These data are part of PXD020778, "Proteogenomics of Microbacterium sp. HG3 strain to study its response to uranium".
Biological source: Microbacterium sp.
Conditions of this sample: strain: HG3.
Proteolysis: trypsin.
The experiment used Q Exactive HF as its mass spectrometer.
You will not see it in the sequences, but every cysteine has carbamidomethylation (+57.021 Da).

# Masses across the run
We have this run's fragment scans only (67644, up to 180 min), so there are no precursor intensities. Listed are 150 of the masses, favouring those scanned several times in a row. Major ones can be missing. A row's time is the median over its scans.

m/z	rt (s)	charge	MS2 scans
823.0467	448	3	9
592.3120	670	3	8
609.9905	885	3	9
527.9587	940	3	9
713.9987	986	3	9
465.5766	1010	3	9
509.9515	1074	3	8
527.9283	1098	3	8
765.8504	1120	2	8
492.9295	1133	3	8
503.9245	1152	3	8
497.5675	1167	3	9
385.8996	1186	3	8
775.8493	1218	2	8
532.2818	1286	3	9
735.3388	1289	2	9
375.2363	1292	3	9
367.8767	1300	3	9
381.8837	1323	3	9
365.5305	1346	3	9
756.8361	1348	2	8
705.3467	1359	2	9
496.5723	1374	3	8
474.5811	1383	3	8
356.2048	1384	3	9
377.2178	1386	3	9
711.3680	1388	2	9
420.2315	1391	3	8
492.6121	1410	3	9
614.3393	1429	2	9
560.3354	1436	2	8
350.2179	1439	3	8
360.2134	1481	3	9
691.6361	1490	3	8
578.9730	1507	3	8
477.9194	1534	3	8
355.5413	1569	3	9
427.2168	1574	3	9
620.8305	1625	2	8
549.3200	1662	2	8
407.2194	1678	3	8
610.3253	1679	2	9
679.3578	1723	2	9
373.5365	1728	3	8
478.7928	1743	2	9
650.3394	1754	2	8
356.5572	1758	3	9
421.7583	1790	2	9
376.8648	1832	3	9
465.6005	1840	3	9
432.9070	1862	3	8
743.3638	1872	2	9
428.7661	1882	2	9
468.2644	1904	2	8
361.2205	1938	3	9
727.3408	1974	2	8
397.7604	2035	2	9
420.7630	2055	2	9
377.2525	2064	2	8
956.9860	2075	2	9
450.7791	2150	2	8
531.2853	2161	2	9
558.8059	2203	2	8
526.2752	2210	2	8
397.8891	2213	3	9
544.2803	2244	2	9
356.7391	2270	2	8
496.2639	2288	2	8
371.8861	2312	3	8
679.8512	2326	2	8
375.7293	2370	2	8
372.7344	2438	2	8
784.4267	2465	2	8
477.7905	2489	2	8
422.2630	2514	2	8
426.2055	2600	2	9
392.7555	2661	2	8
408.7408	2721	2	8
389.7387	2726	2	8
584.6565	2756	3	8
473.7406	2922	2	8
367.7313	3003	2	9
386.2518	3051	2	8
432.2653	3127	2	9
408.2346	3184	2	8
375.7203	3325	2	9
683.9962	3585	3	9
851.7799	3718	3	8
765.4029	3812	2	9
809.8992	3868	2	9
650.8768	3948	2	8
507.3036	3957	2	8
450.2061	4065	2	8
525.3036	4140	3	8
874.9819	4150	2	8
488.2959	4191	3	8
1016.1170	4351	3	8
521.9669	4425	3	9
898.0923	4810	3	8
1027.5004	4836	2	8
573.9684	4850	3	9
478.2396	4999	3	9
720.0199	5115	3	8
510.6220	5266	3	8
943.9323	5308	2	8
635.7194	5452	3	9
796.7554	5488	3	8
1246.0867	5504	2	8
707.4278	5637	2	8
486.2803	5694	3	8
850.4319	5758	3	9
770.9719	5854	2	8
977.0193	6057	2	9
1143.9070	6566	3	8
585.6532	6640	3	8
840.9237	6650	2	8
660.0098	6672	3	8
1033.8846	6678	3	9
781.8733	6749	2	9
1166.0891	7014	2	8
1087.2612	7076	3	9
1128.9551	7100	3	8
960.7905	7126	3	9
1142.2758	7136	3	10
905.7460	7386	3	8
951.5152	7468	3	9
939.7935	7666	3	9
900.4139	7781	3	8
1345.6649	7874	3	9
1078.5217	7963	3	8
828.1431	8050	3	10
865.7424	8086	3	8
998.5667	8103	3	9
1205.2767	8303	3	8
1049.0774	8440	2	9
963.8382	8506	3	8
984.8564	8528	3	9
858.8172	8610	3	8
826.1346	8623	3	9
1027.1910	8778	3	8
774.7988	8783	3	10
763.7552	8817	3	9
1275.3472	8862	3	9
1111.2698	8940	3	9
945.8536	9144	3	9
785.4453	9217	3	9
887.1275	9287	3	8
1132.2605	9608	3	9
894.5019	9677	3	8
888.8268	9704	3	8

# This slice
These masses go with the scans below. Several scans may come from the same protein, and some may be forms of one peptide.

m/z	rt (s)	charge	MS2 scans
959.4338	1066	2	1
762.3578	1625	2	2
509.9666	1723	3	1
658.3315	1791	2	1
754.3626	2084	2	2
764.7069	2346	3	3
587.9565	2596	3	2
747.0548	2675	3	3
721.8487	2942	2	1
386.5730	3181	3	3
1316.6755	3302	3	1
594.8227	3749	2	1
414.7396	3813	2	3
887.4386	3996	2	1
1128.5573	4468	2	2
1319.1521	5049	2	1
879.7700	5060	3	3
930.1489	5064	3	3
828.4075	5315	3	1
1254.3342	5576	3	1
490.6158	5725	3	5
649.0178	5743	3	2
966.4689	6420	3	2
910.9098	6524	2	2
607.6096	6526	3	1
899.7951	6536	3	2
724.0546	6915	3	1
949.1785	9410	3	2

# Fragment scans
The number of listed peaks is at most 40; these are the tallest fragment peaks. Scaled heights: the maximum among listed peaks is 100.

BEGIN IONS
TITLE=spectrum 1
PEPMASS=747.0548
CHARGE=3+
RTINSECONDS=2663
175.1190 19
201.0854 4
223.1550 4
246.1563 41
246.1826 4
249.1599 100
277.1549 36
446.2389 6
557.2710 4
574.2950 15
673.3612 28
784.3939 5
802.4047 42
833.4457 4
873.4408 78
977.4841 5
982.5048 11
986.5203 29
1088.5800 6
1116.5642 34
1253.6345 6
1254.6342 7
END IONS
Best hit: LYAESLRGPEHLAEVQAEAR
Confidence in the match: 0.99
Peak assignments: a2 (249.1599), y8 (873.4408), y7 (802.4047), y2 (246.1563), b2 (277.1549), b10 (1116.5642), y9 (986.5203), y6 (673.3612), y1 (175.1190), y5 (574.2950), b11 M+1 (1254.6342), b11 (1253.6345), a10 (1088.5800), y4 (446.2389), y7-H2O (784.3939), y5-NH3 (557.2710), internal AE (201.0854), b7 (833.4457)

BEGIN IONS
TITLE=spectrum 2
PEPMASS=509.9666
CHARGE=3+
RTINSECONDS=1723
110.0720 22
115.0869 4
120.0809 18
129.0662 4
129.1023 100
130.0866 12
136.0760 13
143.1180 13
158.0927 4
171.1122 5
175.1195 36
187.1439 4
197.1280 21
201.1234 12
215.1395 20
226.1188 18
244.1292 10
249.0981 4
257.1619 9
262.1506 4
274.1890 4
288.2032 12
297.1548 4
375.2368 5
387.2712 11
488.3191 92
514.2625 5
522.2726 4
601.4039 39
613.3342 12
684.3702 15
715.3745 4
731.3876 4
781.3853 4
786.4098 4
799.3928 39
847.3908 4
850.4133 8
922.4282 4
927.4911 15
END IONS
Best hit: EVREVADKITIVR
Confidence in the match: 0.99
Peak assignments: y4 (488.3191), b7 (799.3928), y5 (601.4039), y1 (175.1195), internal IT-H2O (197.1280), internal IT (215.1395), b8 (927.4911), b6 (684.3702), internal VA-CO (143.1180), b5 (613.3342), a2 (201.1234), y3 (387.2712), internal DK (244.1292), y2-NH3 (257.1619), b4 (514.2625), internal VA (171.1122), internal IT-CO (187.1439), y1-NH3 (158.0927), b7-H2O (781.3853), y2 (274.1890)

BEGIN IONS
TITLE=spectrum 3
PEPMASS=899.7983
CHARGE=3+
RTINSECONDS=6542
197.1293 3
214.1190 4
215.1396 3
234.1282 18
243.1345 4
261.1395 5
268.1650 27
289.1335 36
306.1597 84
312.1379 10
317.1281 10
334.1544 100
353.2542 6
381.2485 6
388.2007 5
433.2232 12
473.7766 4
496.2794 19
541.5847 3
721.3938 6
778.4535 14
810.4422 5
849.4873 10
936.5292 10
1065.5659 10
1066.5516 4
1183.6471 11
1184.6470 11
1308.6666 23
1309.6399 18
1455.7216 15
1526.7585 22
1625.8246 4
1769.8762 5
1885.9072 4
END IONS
Best hit: WFVPGLLDGSVAFGGEESAGASFLRK
Confidence in the match: 0.90
Peak assignments: b2 (334.1544), a2 (306.1597), internal PGL (268.1650), y15 (1526.7585), internal PGLLD (496.2794), y14 (1455.7216), y7 (778.4535), b3 (433.2232), y8 (849.4873), y9 (936.5292), y10 (1065.5659), internal PGLL (381.2485), y18 (1769.8762), y16 (1625.8246), internal VP (197.1293)

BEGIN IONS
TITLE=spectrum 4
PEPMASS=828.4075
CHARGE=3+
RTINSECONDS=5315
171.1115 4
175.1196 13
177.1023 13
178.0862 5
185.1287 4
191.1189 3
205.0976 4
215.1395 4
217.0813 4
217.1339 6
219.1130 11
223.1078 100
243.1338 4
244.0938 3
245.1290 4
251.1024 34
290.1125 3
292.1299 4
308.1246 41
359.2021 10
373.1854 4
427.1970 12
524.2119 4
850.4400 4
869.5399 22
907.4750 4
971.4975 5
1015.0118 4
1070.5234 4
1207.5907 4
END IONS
Best hit: SYGFSELEEGETVADVLAARPSR
Confidence in the match: 0.90
Peak assignments: a2 (223.1078), b3 (308.1246), b2 (251.1024), y8 (869.5399), y1 (175.1196), internal GF-CO (177.1023), y3 (359.2021), y18²⁺ (971.4975), internal SE (217.0813), internal GF (205.0976), b5-H2O (524.2119), internal LA (185.1287), internal GFS (292.1299), y2-NH3 (245.1290), y19²⁺ (1015.0118), y16²⁺ (850.4400), internal EL-CO (215.1395), internal EL (243.1338), internal VA (171.1115), b3-H2O (290.1125)

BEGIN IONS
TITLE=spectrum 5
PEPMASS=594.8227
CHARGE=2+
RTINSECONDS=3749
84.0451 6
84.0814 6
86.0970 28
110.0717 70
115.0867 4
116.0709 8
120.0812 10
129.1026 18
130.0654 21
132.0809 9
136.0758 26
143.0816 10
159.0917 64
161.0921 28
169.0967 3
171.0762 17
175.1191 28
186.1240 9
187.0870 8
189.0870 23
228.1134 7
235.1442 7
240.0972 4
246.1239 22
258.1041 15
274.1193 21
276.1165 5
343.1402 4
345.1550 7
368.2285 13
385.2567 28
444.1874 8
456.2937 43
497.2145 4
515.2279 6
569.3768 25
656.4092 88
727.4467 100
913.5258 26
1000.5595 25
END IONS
Best hit: TSSWASIAPLR
Confidence in the match: 0.99
Peak assignments: y7 (727.4467), y6 (656.4092), imm W (159.0917), y4 (456.2937), y3 (385.2567), imm L/I (86.0970), y1 (175.1191), a2 (161.0921), y8 (913.5258), y5 (569.3768), y9 (1000.5595), b2 (189.0870), internal SW-CO (246.1239), internal SW (274.1193), b2-H2O (171.0762), y3-NH3 (368.2285), b4-H2O (444.1874), internal SWA (345.1550), b5-H2O (515.2279), b3 (276.1165), internal AP (169.0967)

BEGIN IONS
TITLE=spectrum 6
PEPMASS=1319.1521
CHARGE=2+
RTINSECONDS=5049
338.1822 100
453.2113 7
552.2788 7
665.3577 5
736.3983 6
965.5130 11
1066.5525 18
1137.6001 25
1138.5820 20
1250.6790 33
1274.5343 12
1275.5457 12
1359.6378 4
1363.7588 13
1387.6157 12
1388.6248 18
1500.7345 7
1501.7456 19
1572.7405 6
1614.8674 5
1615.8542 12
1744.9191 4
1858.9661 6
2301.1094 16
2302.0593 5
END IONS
Best hit: GSSLSNSFNENHILATTQAIVDYR
Confidence in the match: 0.90
Peak assignments: y2 (338.1822), y11 (1250.6790), y10 (1137.6001), b13 M+1 (1388.6248), y9 (1066.5525), y12 (1363.7588), b12 M+1 (1275.5457), b13 (1387.6157), b12 (1274.5343), y8 (965.5130), y4 (552.2788), y3 (453.2113), b14 (1500.7345), y6 (736.3983), y14 (1614.8674), y5 (665.3577), a13 (1359.6378)

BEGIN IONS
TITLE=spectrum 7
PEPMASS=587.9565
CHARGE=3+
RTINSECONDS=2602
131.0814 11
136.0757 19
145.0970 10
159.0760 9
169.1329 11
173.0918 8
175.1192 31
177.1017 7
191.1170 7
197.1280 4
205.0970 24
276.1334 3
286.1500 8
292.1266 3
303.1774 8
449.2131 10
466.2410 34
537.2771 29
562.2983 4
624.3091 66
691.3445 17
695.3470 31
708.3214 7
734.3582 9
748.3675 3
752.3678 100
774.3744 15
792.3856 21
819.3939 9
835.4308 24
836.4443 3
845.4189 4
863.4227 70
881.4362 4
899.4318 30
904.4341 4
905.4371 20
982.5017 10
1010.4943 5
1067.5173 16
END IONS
Best hit: YRELETAFGASAYQR
Confidence in the match: 0.99
Peak assignments: y7 (752.3678), b7 (863.4227), y5 (624.3091), y3 (466.2410), y1 (175.1192), y6 (695.3470), y8 (899.4318), y4 (537.2771), a7 (835.4308), internal FG (205.0970), b6 (792.3856), imm Y (136.0757), b5 (691.3445), b9 (1067.5173), b6-H2O (774.3744), internal AS-CO (131.0814), internal TA-CO (145.0970), b3 (449.2131), a8 (982.5017), internal AS (159.0760), y7-H2O (734.3582), y2-NH3 (286.1500), internal TA (173.0918), y2 (303.1774), internal FG-CO (177.1017), b8 (1010.4943), precursor²⁺ (881.4362), b7-H2O (845.4189), b4 (562.2983), internal YQ (292.1266), internal AFG (276.1334)

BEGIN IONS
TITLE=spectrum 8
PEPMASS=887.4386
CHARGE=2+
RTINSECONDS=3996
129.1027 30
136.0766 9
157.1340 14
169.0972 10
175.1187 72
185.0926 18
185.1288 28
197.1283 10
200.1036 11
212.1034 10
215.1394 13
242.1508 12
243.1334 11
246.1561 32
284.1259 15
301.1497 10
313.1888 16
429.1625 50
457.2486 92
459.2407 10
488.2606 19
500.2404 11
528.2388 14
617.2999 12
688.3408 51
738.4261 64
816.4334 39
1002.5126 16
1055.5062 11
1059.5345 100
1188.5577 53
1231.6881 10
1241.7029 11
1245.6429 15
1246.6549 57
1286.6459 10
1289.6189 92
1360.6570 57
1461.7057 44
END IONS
Best hit: IAQTATEGWKAENAQR
Confidence in the match: 0.90
Peak assignments: y9 (1059.5345), y11 (1289.6189), y1 (175.1187), y12 (1360.6570), y10 (1188.5577), y6 (688.3408), y13 (1461.7057), y7 (816.4334), b2 (185.1288), y4 (488.2606), b3 (313.1888), y8 (1002.5126), a2 (157.1340), y5 (617.2999), internal AQ (200.1036), internal AQT (301.1497), b12 (1286.6459)

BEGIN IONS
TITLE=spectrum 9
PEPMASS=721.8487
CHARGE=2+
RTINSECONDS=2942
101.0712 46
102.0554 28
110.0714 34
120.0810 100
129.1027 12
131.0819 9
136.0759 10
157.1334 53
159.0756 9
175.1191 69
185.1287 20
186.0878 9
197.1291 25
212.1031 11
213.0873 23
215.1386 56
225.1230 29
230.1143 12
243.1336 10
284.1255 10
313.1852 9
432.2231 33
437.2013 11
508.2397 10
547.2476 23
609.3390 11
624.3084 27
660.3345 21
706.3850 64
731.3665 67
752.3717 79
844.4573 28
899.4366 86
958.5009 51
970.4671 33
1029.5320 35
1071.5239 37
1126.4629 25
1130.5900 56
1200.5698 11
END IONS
Relative to scan 7, the neutral mass is about 319.16 Da lighter. Recurring here: that scan's y1, y5, y7 and y8. Shifted by that mass: that scan's b4 to 243.1336 (b2 here).
Best hit: ELETAFGASAYQR
Confidence in the match: 0.99
Peak assignments: imm F (120.0810), y8 (899.4366), y7 (752.3717), y1 (175.1191), a2 (215.1386), imm Q (101.0712), y10 (1071.5239), y9 (970.4671), b2-H2O (225.1230), a1 (102.0554), y5 (624.3084), internal ASA (230.1143), y11 (1200.5698), internal ASA-H2O (212.1031), imm Y (136.0759), b2 (243.1336), internal AS (159.0756), internal AS-CO (131.0819)
Likely also present: AIQTANIALDAADR (2+), giving b2 (185.1287), b3 (313.1852), y4 (432.2231), y5 (547.2476), y6 (660.3345), y7 (731.3665), y8 (844.4573), y9 (958.5009), y10 (1029.5320)

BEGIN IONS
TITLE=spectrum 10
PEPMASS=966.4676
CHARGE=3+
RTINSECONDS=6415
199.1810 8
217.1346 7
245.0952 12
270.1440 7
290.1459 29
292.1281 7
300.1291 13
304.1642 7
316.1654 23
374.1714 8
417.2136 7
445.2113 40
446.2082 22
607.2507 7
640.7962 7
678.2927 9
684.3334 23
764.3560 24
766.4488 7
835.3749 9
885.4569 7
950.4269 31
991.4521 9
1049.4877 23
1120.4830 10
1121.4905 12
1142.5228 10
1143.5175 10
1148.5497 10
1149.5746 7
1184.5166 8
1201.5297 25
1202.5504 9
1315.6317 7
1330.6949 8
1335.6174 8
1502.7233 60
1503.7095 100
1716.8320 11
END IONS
Best hit: unassigned
Some peaks fit a peptide that may have been co-isolated: APFEPM[Oxidation]PAGVEHIPATIEALEAAMDDR (3+), giving y2 (290.1459), b3 (316.1654), b4 (445.2113), y5 (607.2507), y9 (991.4521), b11 (1142.5228), y14 (1502.7233)

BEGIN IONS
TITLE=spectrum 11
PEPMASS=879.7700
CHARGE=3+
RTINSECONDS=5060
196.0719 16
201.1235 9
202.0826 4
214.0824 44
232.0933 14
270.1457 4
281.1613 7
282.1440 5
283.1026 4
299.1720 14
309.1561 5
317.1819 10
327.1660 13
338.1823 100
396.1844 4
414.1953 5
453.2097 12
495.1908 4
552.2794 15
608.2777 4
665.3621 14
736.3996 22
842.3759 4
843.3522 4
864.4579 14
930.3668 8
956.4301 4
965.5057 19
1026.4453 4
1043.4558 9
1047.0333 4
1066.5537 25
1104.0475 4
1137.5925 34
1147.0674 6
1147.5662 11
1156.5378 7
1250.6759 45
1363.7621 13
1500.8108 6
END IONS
The same neutral mass as scan 6, in a different charge state and at about the same time. The peaks in common include scan 6's y4, y5, y6, y8, y9, y10, y11 and y12.
Best hit: GSSLSNSFNENHILATTQAIVDYR
Confidence in the match: 0.99
Peak assignments: y2 (338.1823), y11 (1250.6759), b3-H2O (214.0824), y10 (1137.5925), y9 (1066.5537), y6 (736.3996), y8 (965.5057), y4 (552.2794), y5 (665.3621), b3 (232.0933), y7 (864.4579), y12 (1363.7621), b4-H2O (327.1660), y3 (453.2097), y20²⁺ M+1 (1147.5662), internal SL (201.1235), y13 (1500.8108), y20²⁺ (1147.0674), b5-H2O (414.1953), internal SN (202.0826)

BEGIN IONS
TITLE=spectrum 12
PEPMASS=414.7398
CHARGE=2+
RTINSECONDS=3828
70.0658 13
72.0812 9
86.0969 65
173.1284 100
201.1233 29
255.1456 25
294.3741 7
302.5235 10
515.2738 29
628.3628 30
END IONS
Best hit: SLLGWPR
Confidence in the match: 0.90
Peak assignments: a2 (173.1284), imm L/I (86.0969), y5 (628.3628), b2 (201.1233), y4 (515.2738), y2-NH3 (255.1456), imm P (70.0658)

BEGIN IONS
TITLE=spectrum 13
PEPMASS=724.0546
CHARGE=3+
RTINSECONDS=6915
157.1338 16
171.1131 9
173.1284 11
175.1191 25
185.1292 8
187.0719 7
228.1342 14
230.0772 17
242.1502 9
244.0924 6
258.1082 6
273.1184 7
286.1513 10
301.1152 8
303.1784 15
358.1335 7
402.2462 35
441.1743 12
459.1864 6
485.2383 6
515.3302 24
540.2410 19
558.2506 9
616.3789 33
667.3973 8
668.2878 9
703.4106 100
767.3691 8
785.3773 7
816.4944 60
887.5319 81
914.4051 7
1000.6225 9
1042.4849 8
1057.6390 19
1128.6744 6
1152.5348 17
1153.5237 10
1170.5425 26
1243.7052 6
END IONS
Best hit: GGDAGTVGAVAADAGIALSTLVQR
Confidence in the match: 0.99
Peak assignments: y6 (703.4106), y8 (887.5319), y7 (816.4944), y3 (402.2462), y5 (616.3789), b15 (1170.5425), y1 (175.1191), y4 (515.3302), b7-H2O (540.2410), y10 (1057.6390), b15-H2O (1152.5348), b3 (230.0772), internal IA-CO (157.1338), y2 (303.1784), internal VQ (228.1342), b6-H2O (441.1743), y2-NH3 (286.1513), internal AVA (242.1502), b7 (558.2506), internal AV (171.1131), y9 (1000.6225), internal IA (185.1292), b10-H2O (767.3691), b4 (301.1152), b13 (1042.4849), a4 (273.1184), b5 (358.1335), internal DA (187.0719), b10 (785.3773), internal GDA (244.0924), b6 (459.1864), y12 (1243.7052), internal AAD (258.1082), y11 (1128.6744)

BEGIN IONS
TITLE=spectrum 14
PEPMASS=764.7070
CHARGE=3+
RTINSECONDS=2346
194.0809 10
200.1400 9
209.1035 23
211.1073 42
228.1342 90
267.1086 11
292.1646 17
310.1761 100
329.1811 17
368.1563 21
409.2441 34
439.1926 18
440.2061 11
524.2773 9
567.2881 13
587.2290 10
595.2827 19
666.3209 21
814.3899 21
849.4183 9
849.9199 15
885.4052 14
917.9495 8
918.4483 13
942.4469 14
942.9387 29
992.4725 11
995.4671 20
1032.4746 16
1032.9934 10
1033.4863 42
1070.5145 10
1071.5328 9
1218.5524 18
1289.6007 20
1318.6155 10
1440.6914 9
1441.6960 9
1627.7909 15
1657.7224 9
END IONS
Best hit: VQTEHAWFAARPSGTEDVYK
Confidence in the match: 0.99
Peak assignments: y2 (310.1761), b2 (228.1342), b2-NH3 (211.1073), y3 (409.2441), internal HA (209.1035), b6 (666.3209), internal TEH (368.1563), y9 (995.4671), b5 (595.2827), internal TEHA (439.1926), y2-H2O (292.1646), b3 (329.1811), y15²⁺ M+1 (849.9199), y16²⁺ M+1 (918.4483), y10-H2O²⁺ (567.2881), internal EH (267.1086), y18²⁺ (1032.9934), internal PSGTED (587.2290), b9 (1070.5145), y15²⁺ (849.4183), a2 (200.1400), y16²⁺ (917.9495)

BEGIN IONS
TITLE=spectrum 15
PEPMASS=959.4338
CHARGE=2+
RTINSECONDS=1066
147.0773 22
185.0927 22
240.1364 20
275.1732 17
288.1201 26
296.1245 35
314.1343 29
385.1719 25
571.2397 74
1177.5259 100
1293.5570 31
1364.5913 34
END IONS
Best hit: VAPSEAADPTDETTEEKQ
Confidence in the match: 0.60
Runners-up: something else (prob. 0.40)
Peak assignments: y10 (1177.5259), internal PSEAAD (571.2397), internal PSE-H2O (296.1245), internal PSE (314.1343), internal SEA (288.1201), internal APSE (385.1719), y1 (147.0773), y2 (275.1732)

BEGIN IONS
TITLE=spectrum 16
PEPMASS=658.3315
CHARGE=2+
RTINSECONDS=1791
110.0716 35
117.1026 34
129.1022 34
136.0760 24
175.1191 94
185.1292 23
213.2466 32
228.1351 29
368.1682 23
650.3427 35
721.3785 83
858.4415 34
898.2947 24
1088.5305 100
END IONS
Best hit: VQTEHAWFAAR
Confidence in the match: 0.99
Peak assignments: y9 (1088.5305), y1 (175.1191), y6 (721.3785), imm H (110.0716), y5 (650.3427), y7 (858.4415), b2 (228.1351)

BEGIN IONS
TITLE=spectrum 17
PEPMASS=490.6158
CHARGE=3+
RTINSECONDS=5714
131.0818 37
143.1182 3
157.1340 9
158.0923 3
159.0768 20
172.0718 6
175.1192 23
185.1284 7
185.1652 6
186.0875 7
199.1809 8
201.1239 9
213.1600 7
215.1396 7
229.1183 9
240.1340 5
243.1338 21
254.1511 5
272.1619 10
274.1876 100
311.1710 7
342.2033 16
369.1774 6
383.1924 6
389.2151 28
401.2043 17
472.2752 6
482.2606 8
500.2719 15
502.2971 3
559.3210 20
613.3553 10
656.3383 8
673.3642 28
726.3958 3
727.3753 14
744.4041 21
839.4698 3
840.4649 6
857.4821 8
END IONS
Best hit: SAIEVLLANGIDVR
Confidence in the match: 0.99
Peak assignments: y2 (274.1876), a2 (131.0818), y6 (673.3642), y3 (389.2151), y1 (175.1192), internal IE (243.1338), y7 (744.4041), y5 (559.3210), b2 (159.0768), b4 (401.2043), internal IEV (342.2033), b5 (500.2719), y7-NH3 (727.3753), b3 (272.1619), b6 (613.3553), internal EV (229.1183), internal EV-CO (201.1239), internal AI-CO (157.1340), y6-NH3 (656.3383), b5-H2O (482.2606), y8 (857.4821), internal AN (186.0875), internal AI (185.1284), internal IE-CO (215.1396), internal VL (213.1600), b4-H2O (383.1924), internal NG (172.0718), y8-NH3 (840.4649), internal VL-CO (185.1652), a5 (472.2752), b3-H2O (254.1511), y7-H2O (726.3958), y1-NH3 (158.0923), y4 (502.2971), y8-H2O (839.4698)

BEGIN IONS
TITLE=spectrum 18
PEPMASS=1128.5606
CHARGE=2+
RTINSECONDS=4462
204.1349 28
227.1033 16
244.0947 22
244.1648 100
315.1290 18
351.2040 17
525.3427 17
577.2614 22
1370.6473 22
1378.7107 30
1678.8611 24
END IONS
Best hit: ENAYVVMASSSSVYGANPALPK isolated at M+1
Confidence in the match: 0.60
Runners-up: something else (prob. 0.40)
Peak assignments: y2 (244.1648), y17 (1678.8611), b2 (244.0947), b5 (577.2614), b3 (315.1290), y5 (525.3427)

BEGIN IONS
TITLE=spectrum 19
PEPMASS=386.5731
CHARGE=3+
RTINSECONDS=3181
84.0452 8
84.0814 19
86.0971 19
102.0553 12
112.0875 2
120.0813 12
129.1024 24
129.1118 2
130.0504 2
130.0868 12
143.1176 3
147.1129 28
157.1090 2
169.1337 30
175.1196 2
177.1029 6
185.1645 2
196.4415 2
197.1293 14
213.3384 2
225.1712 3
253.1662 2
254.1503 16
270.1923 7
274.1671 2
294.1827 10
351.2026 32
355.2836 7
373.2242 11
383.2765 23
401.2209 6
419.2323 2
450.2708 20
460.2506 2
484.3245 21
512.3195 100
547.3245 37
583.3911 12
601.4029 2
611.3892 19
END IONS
Best hit: RLLEVPVGFK
Confidence in the match: 0.99
Peak assignments: b4 (512.3195), y5 (547.3245), y3 (351.2026), internal VP-CO (169.1337), y1 (147.1129), y1-H2O (129.1024), b3 (383.2765), a4 (484.3245), y4 (450.2708), b5 (611.3892), imm L/I (86.0971), imm K-NH3 (84.0814), internal PVG (254.1503), internal VP (197.1293), imm E (102.0553), a5 (583.3911), imm F (120.0813), y1-NH3 (130.0868), y2 (294.1827), imm E-H2O (84.0452), a3 (355.2836), b2 (270.1923), internal PVGF (401.2209), b2-NH3 (253.1662), y5²⁺ (274.1671), imm R-NH3 (112.0875), a1 (129.1118)

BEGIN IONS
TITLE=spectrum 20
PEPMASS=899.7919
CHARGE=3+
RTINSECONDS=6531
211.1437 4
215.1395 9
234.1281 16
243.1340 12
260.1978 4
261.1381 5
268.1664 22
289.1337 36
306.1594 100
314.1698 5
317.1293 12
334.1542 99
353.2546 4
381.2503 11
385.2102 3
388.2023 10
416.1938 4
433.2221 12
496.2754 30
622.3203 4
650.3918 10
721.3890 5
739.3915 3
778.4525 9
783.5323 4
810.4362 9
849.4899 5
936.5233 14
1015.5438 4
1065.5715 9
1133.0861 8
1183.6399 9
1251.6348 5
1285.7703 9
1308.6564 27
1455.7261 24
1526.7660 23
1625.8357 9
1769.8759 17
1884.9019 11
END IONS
The same precursor as scan 3 and at about the same time. Shared peaks include scan 3's y7, y8, y9, y10, y14, y15, y16 and y18.
Best hit: WFVPGLLDGSVAFGGEESAGASFLRK
Confidence in the match: 0.99
Peak assignments: a2 (306.1594), b2 (334.1542), internal PGLLD (496.2754), y13 (1308.6564), y14 (1455.7261), y15 (1526.7660), internal PGL (268.1664), y18 (1769.8759), y9 (936.5233), b3 (433.2221), internal PGLL (381.2503), y19 (1884.9019), y5 (650.3918), y7 (778.4525), y16 (1625.8357), y10 (1065.5715), y23²⁺ (1133.0861), y12 (1251.6348), y8 (849.4899)

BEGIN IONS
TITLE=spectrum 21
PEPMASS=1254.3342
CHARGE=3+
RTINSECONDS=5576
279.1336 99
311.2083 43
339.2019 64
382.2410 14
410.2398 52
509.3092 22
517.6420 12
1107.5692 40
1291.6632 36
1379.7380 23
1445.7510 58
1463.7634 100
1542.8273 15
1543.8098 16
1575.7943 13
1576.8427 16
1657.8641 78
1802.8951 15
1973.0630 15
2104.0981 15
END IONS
Best hit: MQTTAPVHAAVALTAPGAIAVMPIQTSAGGEKPITVYP isolated at M+1
Confidence in the match: 0.60
Runners-up: something else (prob. 0.40)
Peak assignments: b15 (1463.7634), y2 (279.1336), y16 (1657.8641), internal PIQ (339.2019), b15-H2O (1445.7510), internal PGAIA (410.2398), b11 (1107.5692), b13 (1291.6632), internal PGAIAV (509.3092), b16-NH3 (1543.8098), b16-H2O (1542.8273), b33-H2O²⁺ (1575.7943)

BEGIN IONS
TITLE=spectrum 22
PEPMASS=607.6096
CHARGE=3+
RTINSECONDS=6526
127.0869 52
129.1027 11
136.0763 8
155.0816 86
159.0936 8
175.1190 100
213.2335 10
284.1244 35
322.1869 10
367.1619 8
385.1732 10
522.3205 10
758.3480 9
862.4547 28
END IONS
Best hit: FADIDWDSLTGYDFR
Confidence in the match: 0.60
Runners-up: something else (prob. 0.40)
Peak assignments: y1 (175.1190), y2 (322.1869), y6 (758.3480), imm Y (136.0763), imm W (159.0936)

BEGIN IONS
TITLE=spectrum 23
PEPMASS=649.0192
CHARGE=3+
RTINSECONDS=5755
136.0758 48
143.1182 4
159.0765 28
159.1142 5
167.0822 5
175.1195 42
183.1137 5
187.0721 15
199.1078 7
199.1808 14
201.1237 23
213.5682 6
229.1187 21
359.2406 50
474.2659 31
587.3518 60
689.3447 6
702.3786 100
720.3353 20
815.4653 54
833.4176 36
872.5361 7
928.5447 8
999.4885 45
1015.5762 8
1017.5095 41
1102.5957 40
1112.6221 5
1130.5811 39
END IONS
Best hit: DAYVRDLPSIIDIDAIR
Confidence in the match: 0.99
Peak assignments: y6 (702.3786), y5 (587.3518), y7 (815.4653), y3 (359.2406), imm Y (136.0758), b9-H2O (999.4885), y1 (175.1195), b9 (1017.5095), a10 (1102.5957), b10 (1130.5811), b7 (833.4176), y4 (474.2659), a2 (159.0765), internal SI (201.1237), internal DL (229.1187), b6 (720.3353), b2 (187.0721), y8 (928.5447), y9 (1015.5762), y10 (1112.6221), internal SI-H2O (183.1137)

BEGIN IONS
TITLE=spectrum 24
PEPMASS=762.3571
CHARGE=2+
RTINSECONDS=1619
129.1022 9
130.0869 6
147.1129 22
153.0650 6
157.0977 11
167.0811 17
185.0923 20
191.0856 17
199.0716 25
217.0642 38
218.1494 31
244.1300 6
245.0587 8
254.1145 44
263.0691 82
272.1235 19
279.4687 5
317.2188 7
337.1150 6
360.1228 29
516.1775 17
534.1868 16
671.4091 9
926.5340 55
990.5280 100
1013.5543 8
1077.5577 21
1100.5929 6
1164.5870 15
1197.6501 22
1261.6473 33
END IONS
Best hit: M[Oxidation]DPSSPSAM[Oxidation]ASLVAK
Confidence in the match: 0.99
Peak assignments: y10 (990.5280), b2 (263.0691), y10-CH4SO (926.5340), internal PSS-H2O (254.1145), y13 (1261.6473), y2 (218.1494), b3 (360.1228), b2-CH4SO (199.0716), y13-CH4SO (1197.6501), y1 (147.1129), y11 (1077.5577), internal PS (185.0923), internal PSS (272.1235), b5-H2O (516.1775), internal PS-H2O (167.0811), b5 (534.1868), y12 (1164.5870), internal PS-CO (157.0977), y7-CH4SO (671.4091), y1-H2O (129.1022), b2-H2O (245.0587), y3 (317.2188), y1-NH3 (130.0869), y12-CH4SO (1100.5929)

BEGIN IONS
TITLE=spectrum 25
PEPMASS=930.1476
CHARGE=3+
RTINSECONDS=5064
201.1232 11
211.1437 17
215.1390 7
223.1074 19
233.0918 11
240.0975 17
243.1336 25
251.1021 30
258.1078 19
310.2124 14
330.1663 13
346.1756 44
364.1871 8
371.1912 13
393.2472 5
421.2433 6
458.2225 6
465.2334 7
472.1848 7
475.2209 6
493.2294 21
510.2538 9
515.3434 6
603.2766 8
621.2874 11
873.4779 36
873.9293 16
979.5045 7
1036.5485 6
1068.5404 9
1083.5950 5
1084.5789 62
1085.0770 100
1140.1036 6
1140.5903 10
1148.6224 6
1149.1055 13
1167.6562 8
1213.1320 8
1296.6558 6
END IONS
Best hit: YSIEQPLVLGGAFAGAEPDQTEALRR
Confidence in the match: 0.90
Peak assignments: y21²⁺ M+1 (1085.0770), y21²⁺ (1084.5789), b3-H2O (346.1756), y7 (873.4779), b2 (251.1021), internal IE (243.1336), b4 (493.2294), internal EQ (258.1078), a2 (223.1074), internal EQ-H2O (240.0975), internal PL (211.1437), internal PLV (310.2124), internal SIE (330.1663), internal IEQ (371.1912), internal SI (201.1232), b5 (621.2874), b2-H2O (233.0918), b11-NH3 (1140.5903), y9-NH3 (1068.5404), b5-H2O (603.2766), y23²⁺ (1213.1320), b3 (364.1871), internal IE-CO (215.1390), a4 (465.2334), y19²⁺ (979.5045), internal SIEQ (458.2225), y22²⁺ (1148.6224), b4-H2O (475.2209), y4 (515.3434), y22-NH3²⁺ (1140.1036)

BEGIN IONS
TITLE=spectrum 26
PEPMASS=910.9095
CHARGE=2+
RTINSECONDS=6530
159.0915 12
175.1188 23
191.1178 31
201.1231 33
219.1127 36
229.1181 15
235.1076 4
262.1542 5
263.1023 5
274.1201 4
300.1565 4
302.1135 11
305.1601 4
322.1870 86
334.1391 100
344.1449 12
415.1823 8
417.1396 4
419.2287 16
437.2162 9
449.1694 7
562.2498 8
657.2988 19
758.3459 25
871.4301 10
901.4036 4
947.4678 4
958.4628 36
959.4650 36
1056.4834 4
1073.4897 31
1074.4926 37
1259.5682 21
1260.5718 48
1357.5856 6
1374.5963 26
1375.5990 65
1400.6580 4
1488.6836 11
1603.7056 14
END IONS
Best hit: FADIDWDSLTGYDFR
Confidence in the match: 0.99
Peak assignments: b3 (334.1391), y2 (322.1870), y9 M+1 (1074.4926), b2 (219.1127), y8 M+1 (959.4650), y8 (958.4628), internal SL (201.1231), a2 (191.1178), y9 (1073.4897), y11 (1374.5963), y6 (758.3459), y1 (175.1188), y10 (1259.5682), y5 (657.2988), internal DI (229.1181), internal DID (344.1449), imm W (159.0915), internal DW (302.1135), y7 (871.4301), y3 (437.2162), b5 (562.2498), internal ADID (415.1823), internal DF (263.1023), internal ADI (300.1565), internal DWD (417.1396), internal DW-CO (274.1201), internal DF-CO (235.1076), y2-NH3 (305.1601)

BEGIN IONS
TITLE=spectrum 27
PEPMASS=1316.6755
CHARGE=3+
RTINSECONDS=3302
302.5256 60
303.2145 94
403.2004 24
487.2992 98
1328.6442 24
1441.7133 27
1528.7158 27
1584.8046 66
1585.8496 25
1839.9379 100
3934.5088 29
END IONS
Best hit: VMATLGDSVTTDHISPAGNIKPGTPAAQYLTEHGVDRK
Confidence in the match: 0.60
Runners-up: something else (prob. 0.40)
Peak assignments: y17 (1839.9379), y2 (303.2145), y14 (1584.8046), b15 (1528.7158), b14 (1441.7133), y11-NH3 (1328.6442), b4 (403.2004)

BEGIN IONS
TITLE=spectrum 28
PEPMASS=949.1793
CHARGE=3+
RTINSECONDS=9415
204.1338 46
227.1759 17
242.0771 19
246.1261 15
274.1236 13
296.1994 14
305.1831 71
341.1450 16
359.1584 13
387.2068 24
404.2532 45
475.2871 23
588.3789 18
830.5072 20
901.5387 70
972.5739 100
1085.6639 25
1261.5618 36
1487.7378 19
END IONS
Best hit: DGSVWSTDKDGILLCLLAAEIIAVTGK
Confidence in the match: 0.90
Peak assignments: y10 (972.5739), y3 (305.1831), y9 (901.5387), y2 (204.1338), y4 (404.2532), b12 (1261.5618), y11 (1085.6639), internal LLC (387.2068), y5 (475.2871), y8 (830.5072), b3-H2O (242.0771), b14 (1487.7378), y6 (588.3789), internal IL (227.1759), b4-H2O (341.1450), internal LC-CO (246.1261), b4 (359.1584), internal LC (274.1236)

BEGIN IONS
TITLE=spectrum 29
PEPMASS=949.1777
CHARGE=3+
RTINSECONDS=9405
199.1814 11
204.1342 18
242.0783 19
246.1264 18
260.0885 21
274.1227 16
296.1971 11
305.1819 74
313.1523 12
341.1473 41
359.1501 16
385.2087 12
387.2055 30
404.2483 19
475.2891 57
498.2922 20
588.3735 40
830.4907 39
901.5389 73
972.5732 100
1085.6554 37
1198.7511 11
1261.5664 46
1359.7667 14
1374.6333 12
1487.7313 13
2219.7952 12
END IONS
Same precursor as scan 28 and at about the same time. The peaks in common include that scan's y3, y4, y5, y6, y8, y9, y10 and y11.
Best hit: DGSVWSTDKDGILLCLLAAEIIAVTGK
Confidence in the match: 0.90
Peak assignments: y10 (972.5732), y3 (305.1819), y9 (901.5389), y5 (475.2891), b12 (1261.5664), b4-H2O (341.1473), y6 (588.3735), y8 (830.4907), y11 (1085.6554), internal LLC (387.2055), b3 (260.0885), y4 (404.2483), b3-H2O (242.0783), y2 (204.1342), internal LC-CO (246.1264), b4 (359.1501), internal LC (274.1227), b14 (1487.7313), internal LAAE (385.2087), b13 (1374.6333), y12 (1198.7511)

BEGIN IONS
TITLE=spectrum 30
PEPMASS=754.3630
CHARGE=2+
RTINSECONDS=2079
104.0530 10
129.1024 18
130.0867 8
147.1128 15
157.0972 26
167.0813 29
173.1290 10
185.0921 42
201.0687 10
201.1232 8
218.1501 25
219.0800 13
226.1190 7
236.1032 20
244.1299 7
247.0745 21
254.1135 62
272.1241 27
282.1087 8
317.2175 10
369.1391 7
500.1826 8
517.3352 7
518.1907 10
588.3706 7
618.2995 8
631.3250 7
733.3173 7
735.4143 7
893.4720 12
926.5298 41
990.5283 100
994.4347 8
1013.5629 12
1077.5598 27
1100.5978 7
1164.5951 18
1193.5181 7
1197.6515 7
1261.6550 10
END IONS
Against scan 24, this peptide measures about 15.99 Da lighter. Recurring here: scan 24's y1, y2, y3, y10, y11, y12 and y13. Shifted by that mass: scan 24's b2 to 247.0745, b5 to 518.1907.
Best hit: MDPSSPSAM[Oxidation]ASLVAK
Confidence in the match: 0.99
Peak assignments: y10 (990.5283), internal PSS-H2O (254.1135), internal PS (185.0921), y10-CH4SO (926.5298), internal PS-H2O (167.0813), internal PSS (272.1241), y11 (1077.5598), internal PS-CO (157.0972), y2 (218.1501), b2 (247.0745), y1-H2O (129.1024), y12 (1164.5951), y1 (147.1128), a2 (219.0800), y11-CH4SO (1013.5629), y9 (893.4720), imm M (104.0530), b5 (518.1907), y3 (317.2175), y13 (1261.6550), y2-NH3 (201.1232), y1-NH3 (130.0867), b5-H2O (500.1826), y12-CH4SO (1100.5978), y6 (588.3706), y13-CH4SO (1197.6515), y5 (517.3352), y13²⁺ (631.3250), y7 (735.4143)

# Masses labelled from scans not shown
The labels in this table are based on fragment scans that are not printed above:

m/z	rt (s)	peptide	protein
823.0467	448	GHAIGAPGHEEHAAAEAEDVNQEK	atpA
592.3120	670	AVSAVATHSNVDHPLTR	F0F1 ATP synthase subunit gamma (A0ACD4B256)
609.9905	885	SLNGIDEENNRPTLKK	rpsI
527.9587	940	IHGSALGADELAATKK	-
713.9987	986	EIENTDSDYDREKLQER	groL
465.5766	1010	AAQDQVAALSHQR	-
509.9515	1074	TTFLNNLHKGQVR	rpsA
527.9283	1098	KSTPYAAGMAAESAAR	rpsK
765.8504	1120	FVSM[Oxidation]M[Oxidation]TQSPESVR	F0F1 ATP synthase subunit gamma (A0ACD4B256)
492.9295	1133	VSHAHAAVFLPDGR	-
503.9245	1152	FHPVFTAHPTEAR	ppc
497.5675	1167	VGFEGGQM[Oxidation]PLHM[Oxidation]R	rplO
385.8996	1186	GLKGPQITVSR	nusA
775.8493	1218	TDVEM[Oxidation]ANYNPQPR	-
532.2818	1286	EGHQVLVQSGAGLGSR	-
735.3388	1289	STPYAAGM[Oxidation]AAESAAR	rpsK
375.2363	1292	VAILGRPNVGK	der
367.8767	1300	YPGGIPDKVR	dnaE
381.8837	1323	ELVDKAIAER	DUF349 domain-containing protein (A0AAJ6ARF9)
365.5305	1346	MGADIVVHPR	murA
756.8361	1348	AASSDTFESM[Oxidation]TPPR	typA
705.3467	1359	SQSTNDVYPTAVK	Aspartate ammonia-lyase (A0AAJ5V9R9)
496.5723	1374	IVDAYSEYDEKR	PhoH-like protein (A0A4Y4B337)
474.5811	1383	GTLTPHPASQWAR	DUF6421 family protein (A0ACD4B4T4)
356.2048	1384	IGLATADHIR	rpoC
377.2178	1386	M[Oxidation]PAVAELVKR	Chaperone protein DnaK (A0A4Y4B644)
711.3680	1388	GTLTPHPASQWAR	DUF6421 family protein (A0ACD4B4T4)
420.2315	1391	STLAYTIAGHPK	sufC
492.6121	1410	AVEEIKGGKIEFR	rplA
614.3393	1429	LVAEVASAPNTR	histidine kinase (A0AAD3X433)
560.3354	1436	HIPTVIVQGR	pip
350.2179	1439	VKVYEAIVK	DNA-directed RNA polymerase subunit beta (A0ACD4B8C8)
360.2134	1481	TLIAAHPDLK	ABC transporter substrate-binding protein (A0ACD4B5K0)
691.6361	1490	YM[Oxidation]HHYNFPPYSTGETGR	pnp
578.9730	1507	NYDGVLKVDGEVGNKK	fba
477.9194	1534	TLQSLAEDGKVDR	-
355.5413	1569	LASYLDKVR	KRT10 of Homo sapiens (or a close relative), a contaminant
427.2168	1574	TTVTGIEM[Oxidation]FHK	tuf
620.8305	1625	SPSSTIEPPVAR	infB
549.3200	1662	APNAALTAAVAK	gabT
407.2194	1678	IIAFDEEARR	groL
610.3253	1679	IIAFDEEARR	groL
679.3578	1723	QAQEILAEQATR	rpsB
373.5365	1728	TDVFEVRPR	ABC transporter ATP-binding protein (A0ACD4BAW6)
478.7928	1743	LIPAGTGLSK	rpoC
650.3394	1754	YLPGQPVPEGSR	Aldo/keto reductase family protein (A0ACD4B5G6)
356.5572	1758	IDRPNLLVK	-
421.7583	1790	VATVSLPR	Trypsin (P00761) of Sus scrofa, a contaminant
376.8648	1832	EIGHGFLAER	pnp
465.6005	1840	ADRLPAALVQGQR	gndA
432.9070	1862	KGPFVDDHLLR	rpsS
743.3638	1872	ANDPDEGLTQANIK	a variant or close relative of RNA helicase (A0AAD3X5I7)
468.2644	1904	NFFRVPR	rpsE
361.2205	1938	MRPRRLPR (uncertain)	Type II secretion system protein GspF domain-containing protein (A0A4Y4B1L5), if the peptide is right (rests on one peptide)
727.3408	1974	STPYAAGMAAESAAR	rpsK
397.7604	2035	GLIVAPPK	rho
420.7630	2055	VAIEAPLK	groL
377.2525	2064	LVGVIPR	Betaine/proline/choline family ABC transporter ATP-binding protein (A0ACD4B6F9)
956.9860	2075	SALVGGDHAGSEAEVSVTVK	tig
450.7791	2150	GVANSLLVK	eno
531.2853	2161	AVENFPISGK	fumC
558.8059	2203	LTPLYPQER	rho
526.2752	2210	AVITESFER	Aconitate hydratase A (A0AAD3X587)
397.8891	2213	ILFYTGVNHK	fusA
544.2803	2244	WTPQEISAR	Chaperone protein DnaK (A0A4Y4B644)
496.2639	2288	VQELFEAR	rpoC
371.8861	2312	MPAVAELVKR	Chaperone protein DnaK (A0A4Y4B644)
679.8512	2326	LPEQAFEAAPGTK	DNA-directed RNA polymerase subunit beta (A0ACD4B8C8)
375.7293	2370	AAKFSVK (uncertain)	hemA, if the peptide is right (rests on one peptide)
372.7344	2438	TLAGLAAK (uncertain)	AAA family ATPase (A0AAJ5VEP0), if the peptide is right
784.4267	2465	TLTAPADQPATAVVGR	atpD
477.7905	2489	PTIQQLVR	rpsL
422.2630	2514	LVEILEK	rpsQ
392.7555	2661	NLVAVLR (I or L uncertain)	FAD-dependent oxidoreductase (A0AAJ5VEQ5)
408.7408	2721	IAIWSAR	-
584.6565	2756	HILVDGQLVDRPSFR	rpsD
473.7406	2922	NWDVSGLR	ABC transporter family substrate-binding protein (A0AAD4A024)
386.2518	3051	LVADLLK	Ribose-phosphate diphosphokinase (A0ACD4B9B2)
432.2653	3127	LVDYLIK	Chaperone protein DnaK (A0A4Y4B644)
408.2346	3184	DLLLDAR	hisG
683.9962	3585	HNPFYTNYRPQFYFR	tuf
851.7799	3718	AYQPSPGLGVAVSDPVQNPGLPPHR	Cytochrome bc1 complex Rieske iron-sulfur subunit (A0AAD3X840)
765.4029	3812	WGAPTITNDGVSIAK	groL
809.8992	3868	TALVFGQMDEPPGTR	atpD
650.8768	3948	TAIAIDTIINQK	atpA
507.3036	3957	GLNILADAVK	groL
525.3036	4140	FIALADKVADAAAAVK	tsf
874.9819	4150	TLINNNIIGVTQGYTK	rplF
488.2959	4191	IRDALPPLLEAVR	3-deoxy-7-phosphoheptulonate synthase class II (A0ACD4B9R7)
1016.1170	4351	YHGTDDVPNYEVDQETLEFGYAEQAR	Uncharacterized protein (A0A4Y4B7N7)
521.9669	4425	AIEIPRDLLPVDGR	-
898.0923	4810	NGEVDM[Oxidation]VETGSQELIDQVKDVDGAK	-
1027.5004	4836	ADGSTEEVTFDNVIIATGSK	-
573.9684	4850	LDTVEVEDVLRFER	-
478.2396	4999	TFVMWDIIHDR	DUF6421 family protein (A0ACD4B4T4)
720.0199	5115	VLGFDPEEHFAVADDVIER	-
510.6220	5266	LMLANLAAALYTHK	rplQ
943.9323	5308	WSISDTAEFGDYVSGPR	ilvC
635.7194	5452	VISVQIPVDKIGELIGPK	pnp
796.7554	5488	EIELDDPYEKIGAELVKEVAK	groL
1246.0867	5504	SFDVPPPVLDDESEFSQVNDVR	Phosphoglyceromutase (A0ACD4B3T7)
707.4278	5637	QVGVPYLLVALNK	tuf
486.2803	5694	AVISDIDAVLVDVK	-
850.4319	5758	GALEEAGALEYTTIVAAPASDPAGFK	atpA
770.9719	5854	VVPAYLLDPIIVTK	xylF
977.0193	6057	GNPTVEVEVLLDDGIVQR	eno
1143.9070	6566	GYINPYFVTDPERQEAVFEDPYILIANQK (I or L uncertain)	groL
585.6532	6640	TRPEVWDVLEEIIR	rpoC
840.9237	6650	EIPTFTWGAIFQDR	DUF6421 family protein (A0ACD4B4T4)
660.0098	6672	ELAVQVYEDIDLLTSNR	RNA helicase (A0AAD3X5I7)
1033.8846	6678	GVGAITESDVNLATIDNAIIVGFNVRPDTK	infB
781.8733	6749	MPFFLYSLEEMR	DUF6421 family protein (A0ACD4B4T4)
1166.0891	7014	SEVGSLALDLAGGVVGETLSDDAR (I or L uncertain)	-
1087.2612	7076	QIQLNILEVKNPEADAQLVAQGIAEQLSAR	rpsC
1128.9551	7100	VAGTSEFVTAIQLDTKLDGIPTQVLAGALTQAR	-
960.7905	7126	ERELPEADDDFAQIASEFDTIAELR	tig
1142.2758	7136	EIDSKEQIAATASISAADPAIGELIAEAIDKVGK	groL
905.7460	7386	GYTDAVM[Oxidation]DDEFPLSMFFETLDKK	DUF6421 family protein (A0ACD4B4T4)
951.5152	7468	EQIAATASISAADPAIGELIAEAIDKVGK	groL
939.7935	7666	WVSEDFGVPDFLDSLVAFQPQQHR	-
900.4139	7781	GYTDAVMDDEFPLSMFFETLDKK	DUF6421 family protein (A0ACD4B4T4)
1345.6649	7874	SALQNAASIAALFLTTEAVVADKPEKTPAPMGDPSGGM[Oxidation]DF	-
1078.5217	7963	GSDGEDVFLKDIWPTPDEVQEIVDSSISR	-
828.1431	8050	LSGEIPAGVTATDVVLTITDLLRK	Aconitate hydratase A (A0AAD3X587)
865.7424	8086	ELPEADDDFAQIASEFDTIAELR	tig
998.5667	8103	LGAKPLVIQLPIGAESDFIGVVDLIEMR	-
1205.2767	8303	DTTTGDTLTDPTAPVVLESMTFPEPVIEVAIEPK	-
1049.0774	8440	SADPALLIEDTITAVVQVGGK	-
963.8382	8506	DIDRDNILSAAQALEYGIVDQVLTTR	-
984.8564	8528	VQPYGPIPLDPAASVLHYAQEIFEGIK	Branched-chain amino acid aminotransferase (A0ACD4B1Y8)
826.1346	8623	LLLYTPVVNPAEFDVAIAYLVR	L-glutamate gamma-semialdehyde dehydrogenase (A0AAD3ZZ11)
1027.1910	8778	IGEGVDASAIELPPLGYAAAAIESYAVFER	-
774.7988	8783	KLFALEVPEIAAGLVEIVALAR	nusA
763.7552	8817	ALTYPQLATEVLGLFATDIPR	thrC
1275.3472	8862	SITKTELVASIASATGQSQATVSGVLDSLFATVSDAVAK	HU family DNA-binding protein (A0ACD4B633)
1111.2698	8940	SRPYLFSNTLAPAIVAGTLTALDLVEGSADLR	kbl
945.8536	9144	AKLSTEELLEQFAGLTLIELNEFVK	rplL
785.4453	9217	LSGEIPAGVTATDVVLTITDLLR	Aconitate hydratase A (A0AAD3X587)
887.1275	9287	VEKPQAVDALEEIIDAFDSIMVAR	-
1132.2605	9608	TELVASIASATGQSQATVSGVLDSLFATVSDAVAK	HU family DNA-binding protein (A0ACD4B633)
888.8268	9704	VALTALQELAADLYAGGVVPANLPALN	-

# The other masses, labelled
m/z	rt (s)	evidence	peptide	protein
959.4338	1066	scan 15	VAPSEAADPTDETTEEKQ (uncertain)	-
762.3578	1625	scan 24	M[Oxidation]DPSSPSAM[Oxidation]ASLVAK	pgm
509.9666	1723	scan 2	EVREVADKITIVR	-
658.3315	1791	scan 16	VQTEHAWFAAR	pgm
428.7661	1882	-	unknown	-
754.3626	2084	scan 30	MDPSSPSAM[Oxidation]ASLVAK	pgm
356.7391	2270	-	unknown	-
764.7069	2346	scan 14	VQTEHAWFAARPSGTEDVYK	pgm
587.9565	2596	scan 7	YRELETAFGASAYQR	pgm
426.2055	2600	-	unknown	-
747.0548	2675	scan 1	LYAESLRGPEHLAEVQAEAR	pgm
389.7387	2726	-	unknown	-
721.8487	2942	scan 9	ELETAFGASAYQR	pgm
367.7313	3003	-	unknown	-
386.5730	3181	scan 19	RLLEVPVGFK	pgm
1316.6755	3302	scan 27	VMATLGDSVTTDHISPAGNIKPGTPAAQYLTEHGVDRK (uncertain)	-
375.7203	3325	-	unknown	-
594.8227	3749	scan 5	TSSWASIAPLR	-
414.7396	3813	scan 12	SLLGWPR	-
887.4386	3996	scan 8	IAQTATEGWKAENAQR	-
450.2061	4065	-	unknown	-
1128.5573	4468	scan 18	ENAYVVMASSSSVYGANPALPK isolated at M+1 (uncertain)	-
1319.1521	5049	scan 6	GSSLSNSFNENHILATTQAIVDYR	pgm
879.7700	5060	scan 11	GSSLSNSFNENHILATTQAIVDYR	pgm
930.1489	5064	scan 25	YSIEQPLVLGGAFAGAEPDQTEALRR	-
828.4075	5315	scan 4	SYGFSELEEGETVADVLAARPSR	-
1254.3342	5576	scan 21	MQTTAPVHAAVALTAPGAIAVMPIQTSAGGEKPITVYP isolated at M+1 (uncertain)	-
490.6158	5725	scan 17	SAIEVLLANGIDVR	pgm
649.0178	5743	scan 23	DAYVRDLPSIIDIDAIR	pgm
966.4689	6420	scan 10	unknown	-
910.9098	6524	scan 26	FADIDWDSLTGYDFR	pgm
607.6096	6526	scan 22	FADIDWDSLTGYDFR (uncertain)	pgm, if the peptide is right
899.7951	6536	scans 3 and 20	WFVPGLLDGSVAFGGEESAGASFLRK	pgm
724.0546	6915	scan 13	GGDAGTVGAVAADAGIALSTLVQR	-
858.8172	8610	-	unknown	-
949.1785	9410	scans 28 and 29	DGSVWSTDKDGILLCLLAAEIIAVTGK	pgm
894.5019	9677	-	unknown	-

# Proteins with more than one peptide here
- Scans 1, 3, 6, 7, 9, 11, 14, 16, 17, 19, 20, 23, 24, 26, 28, 29 and 30: 13 peptides of Phosphoglucomutase, alpha-D-glucose phosphate-specific (pgm, A0A4Y4BDR8, Microbacterium maritypicum). These scans cover residues 47-70, 95-108, 195-226, 280-294, 367-429, 435-449 and 499-538 of its 547 residues. Scan 22 may belong here too.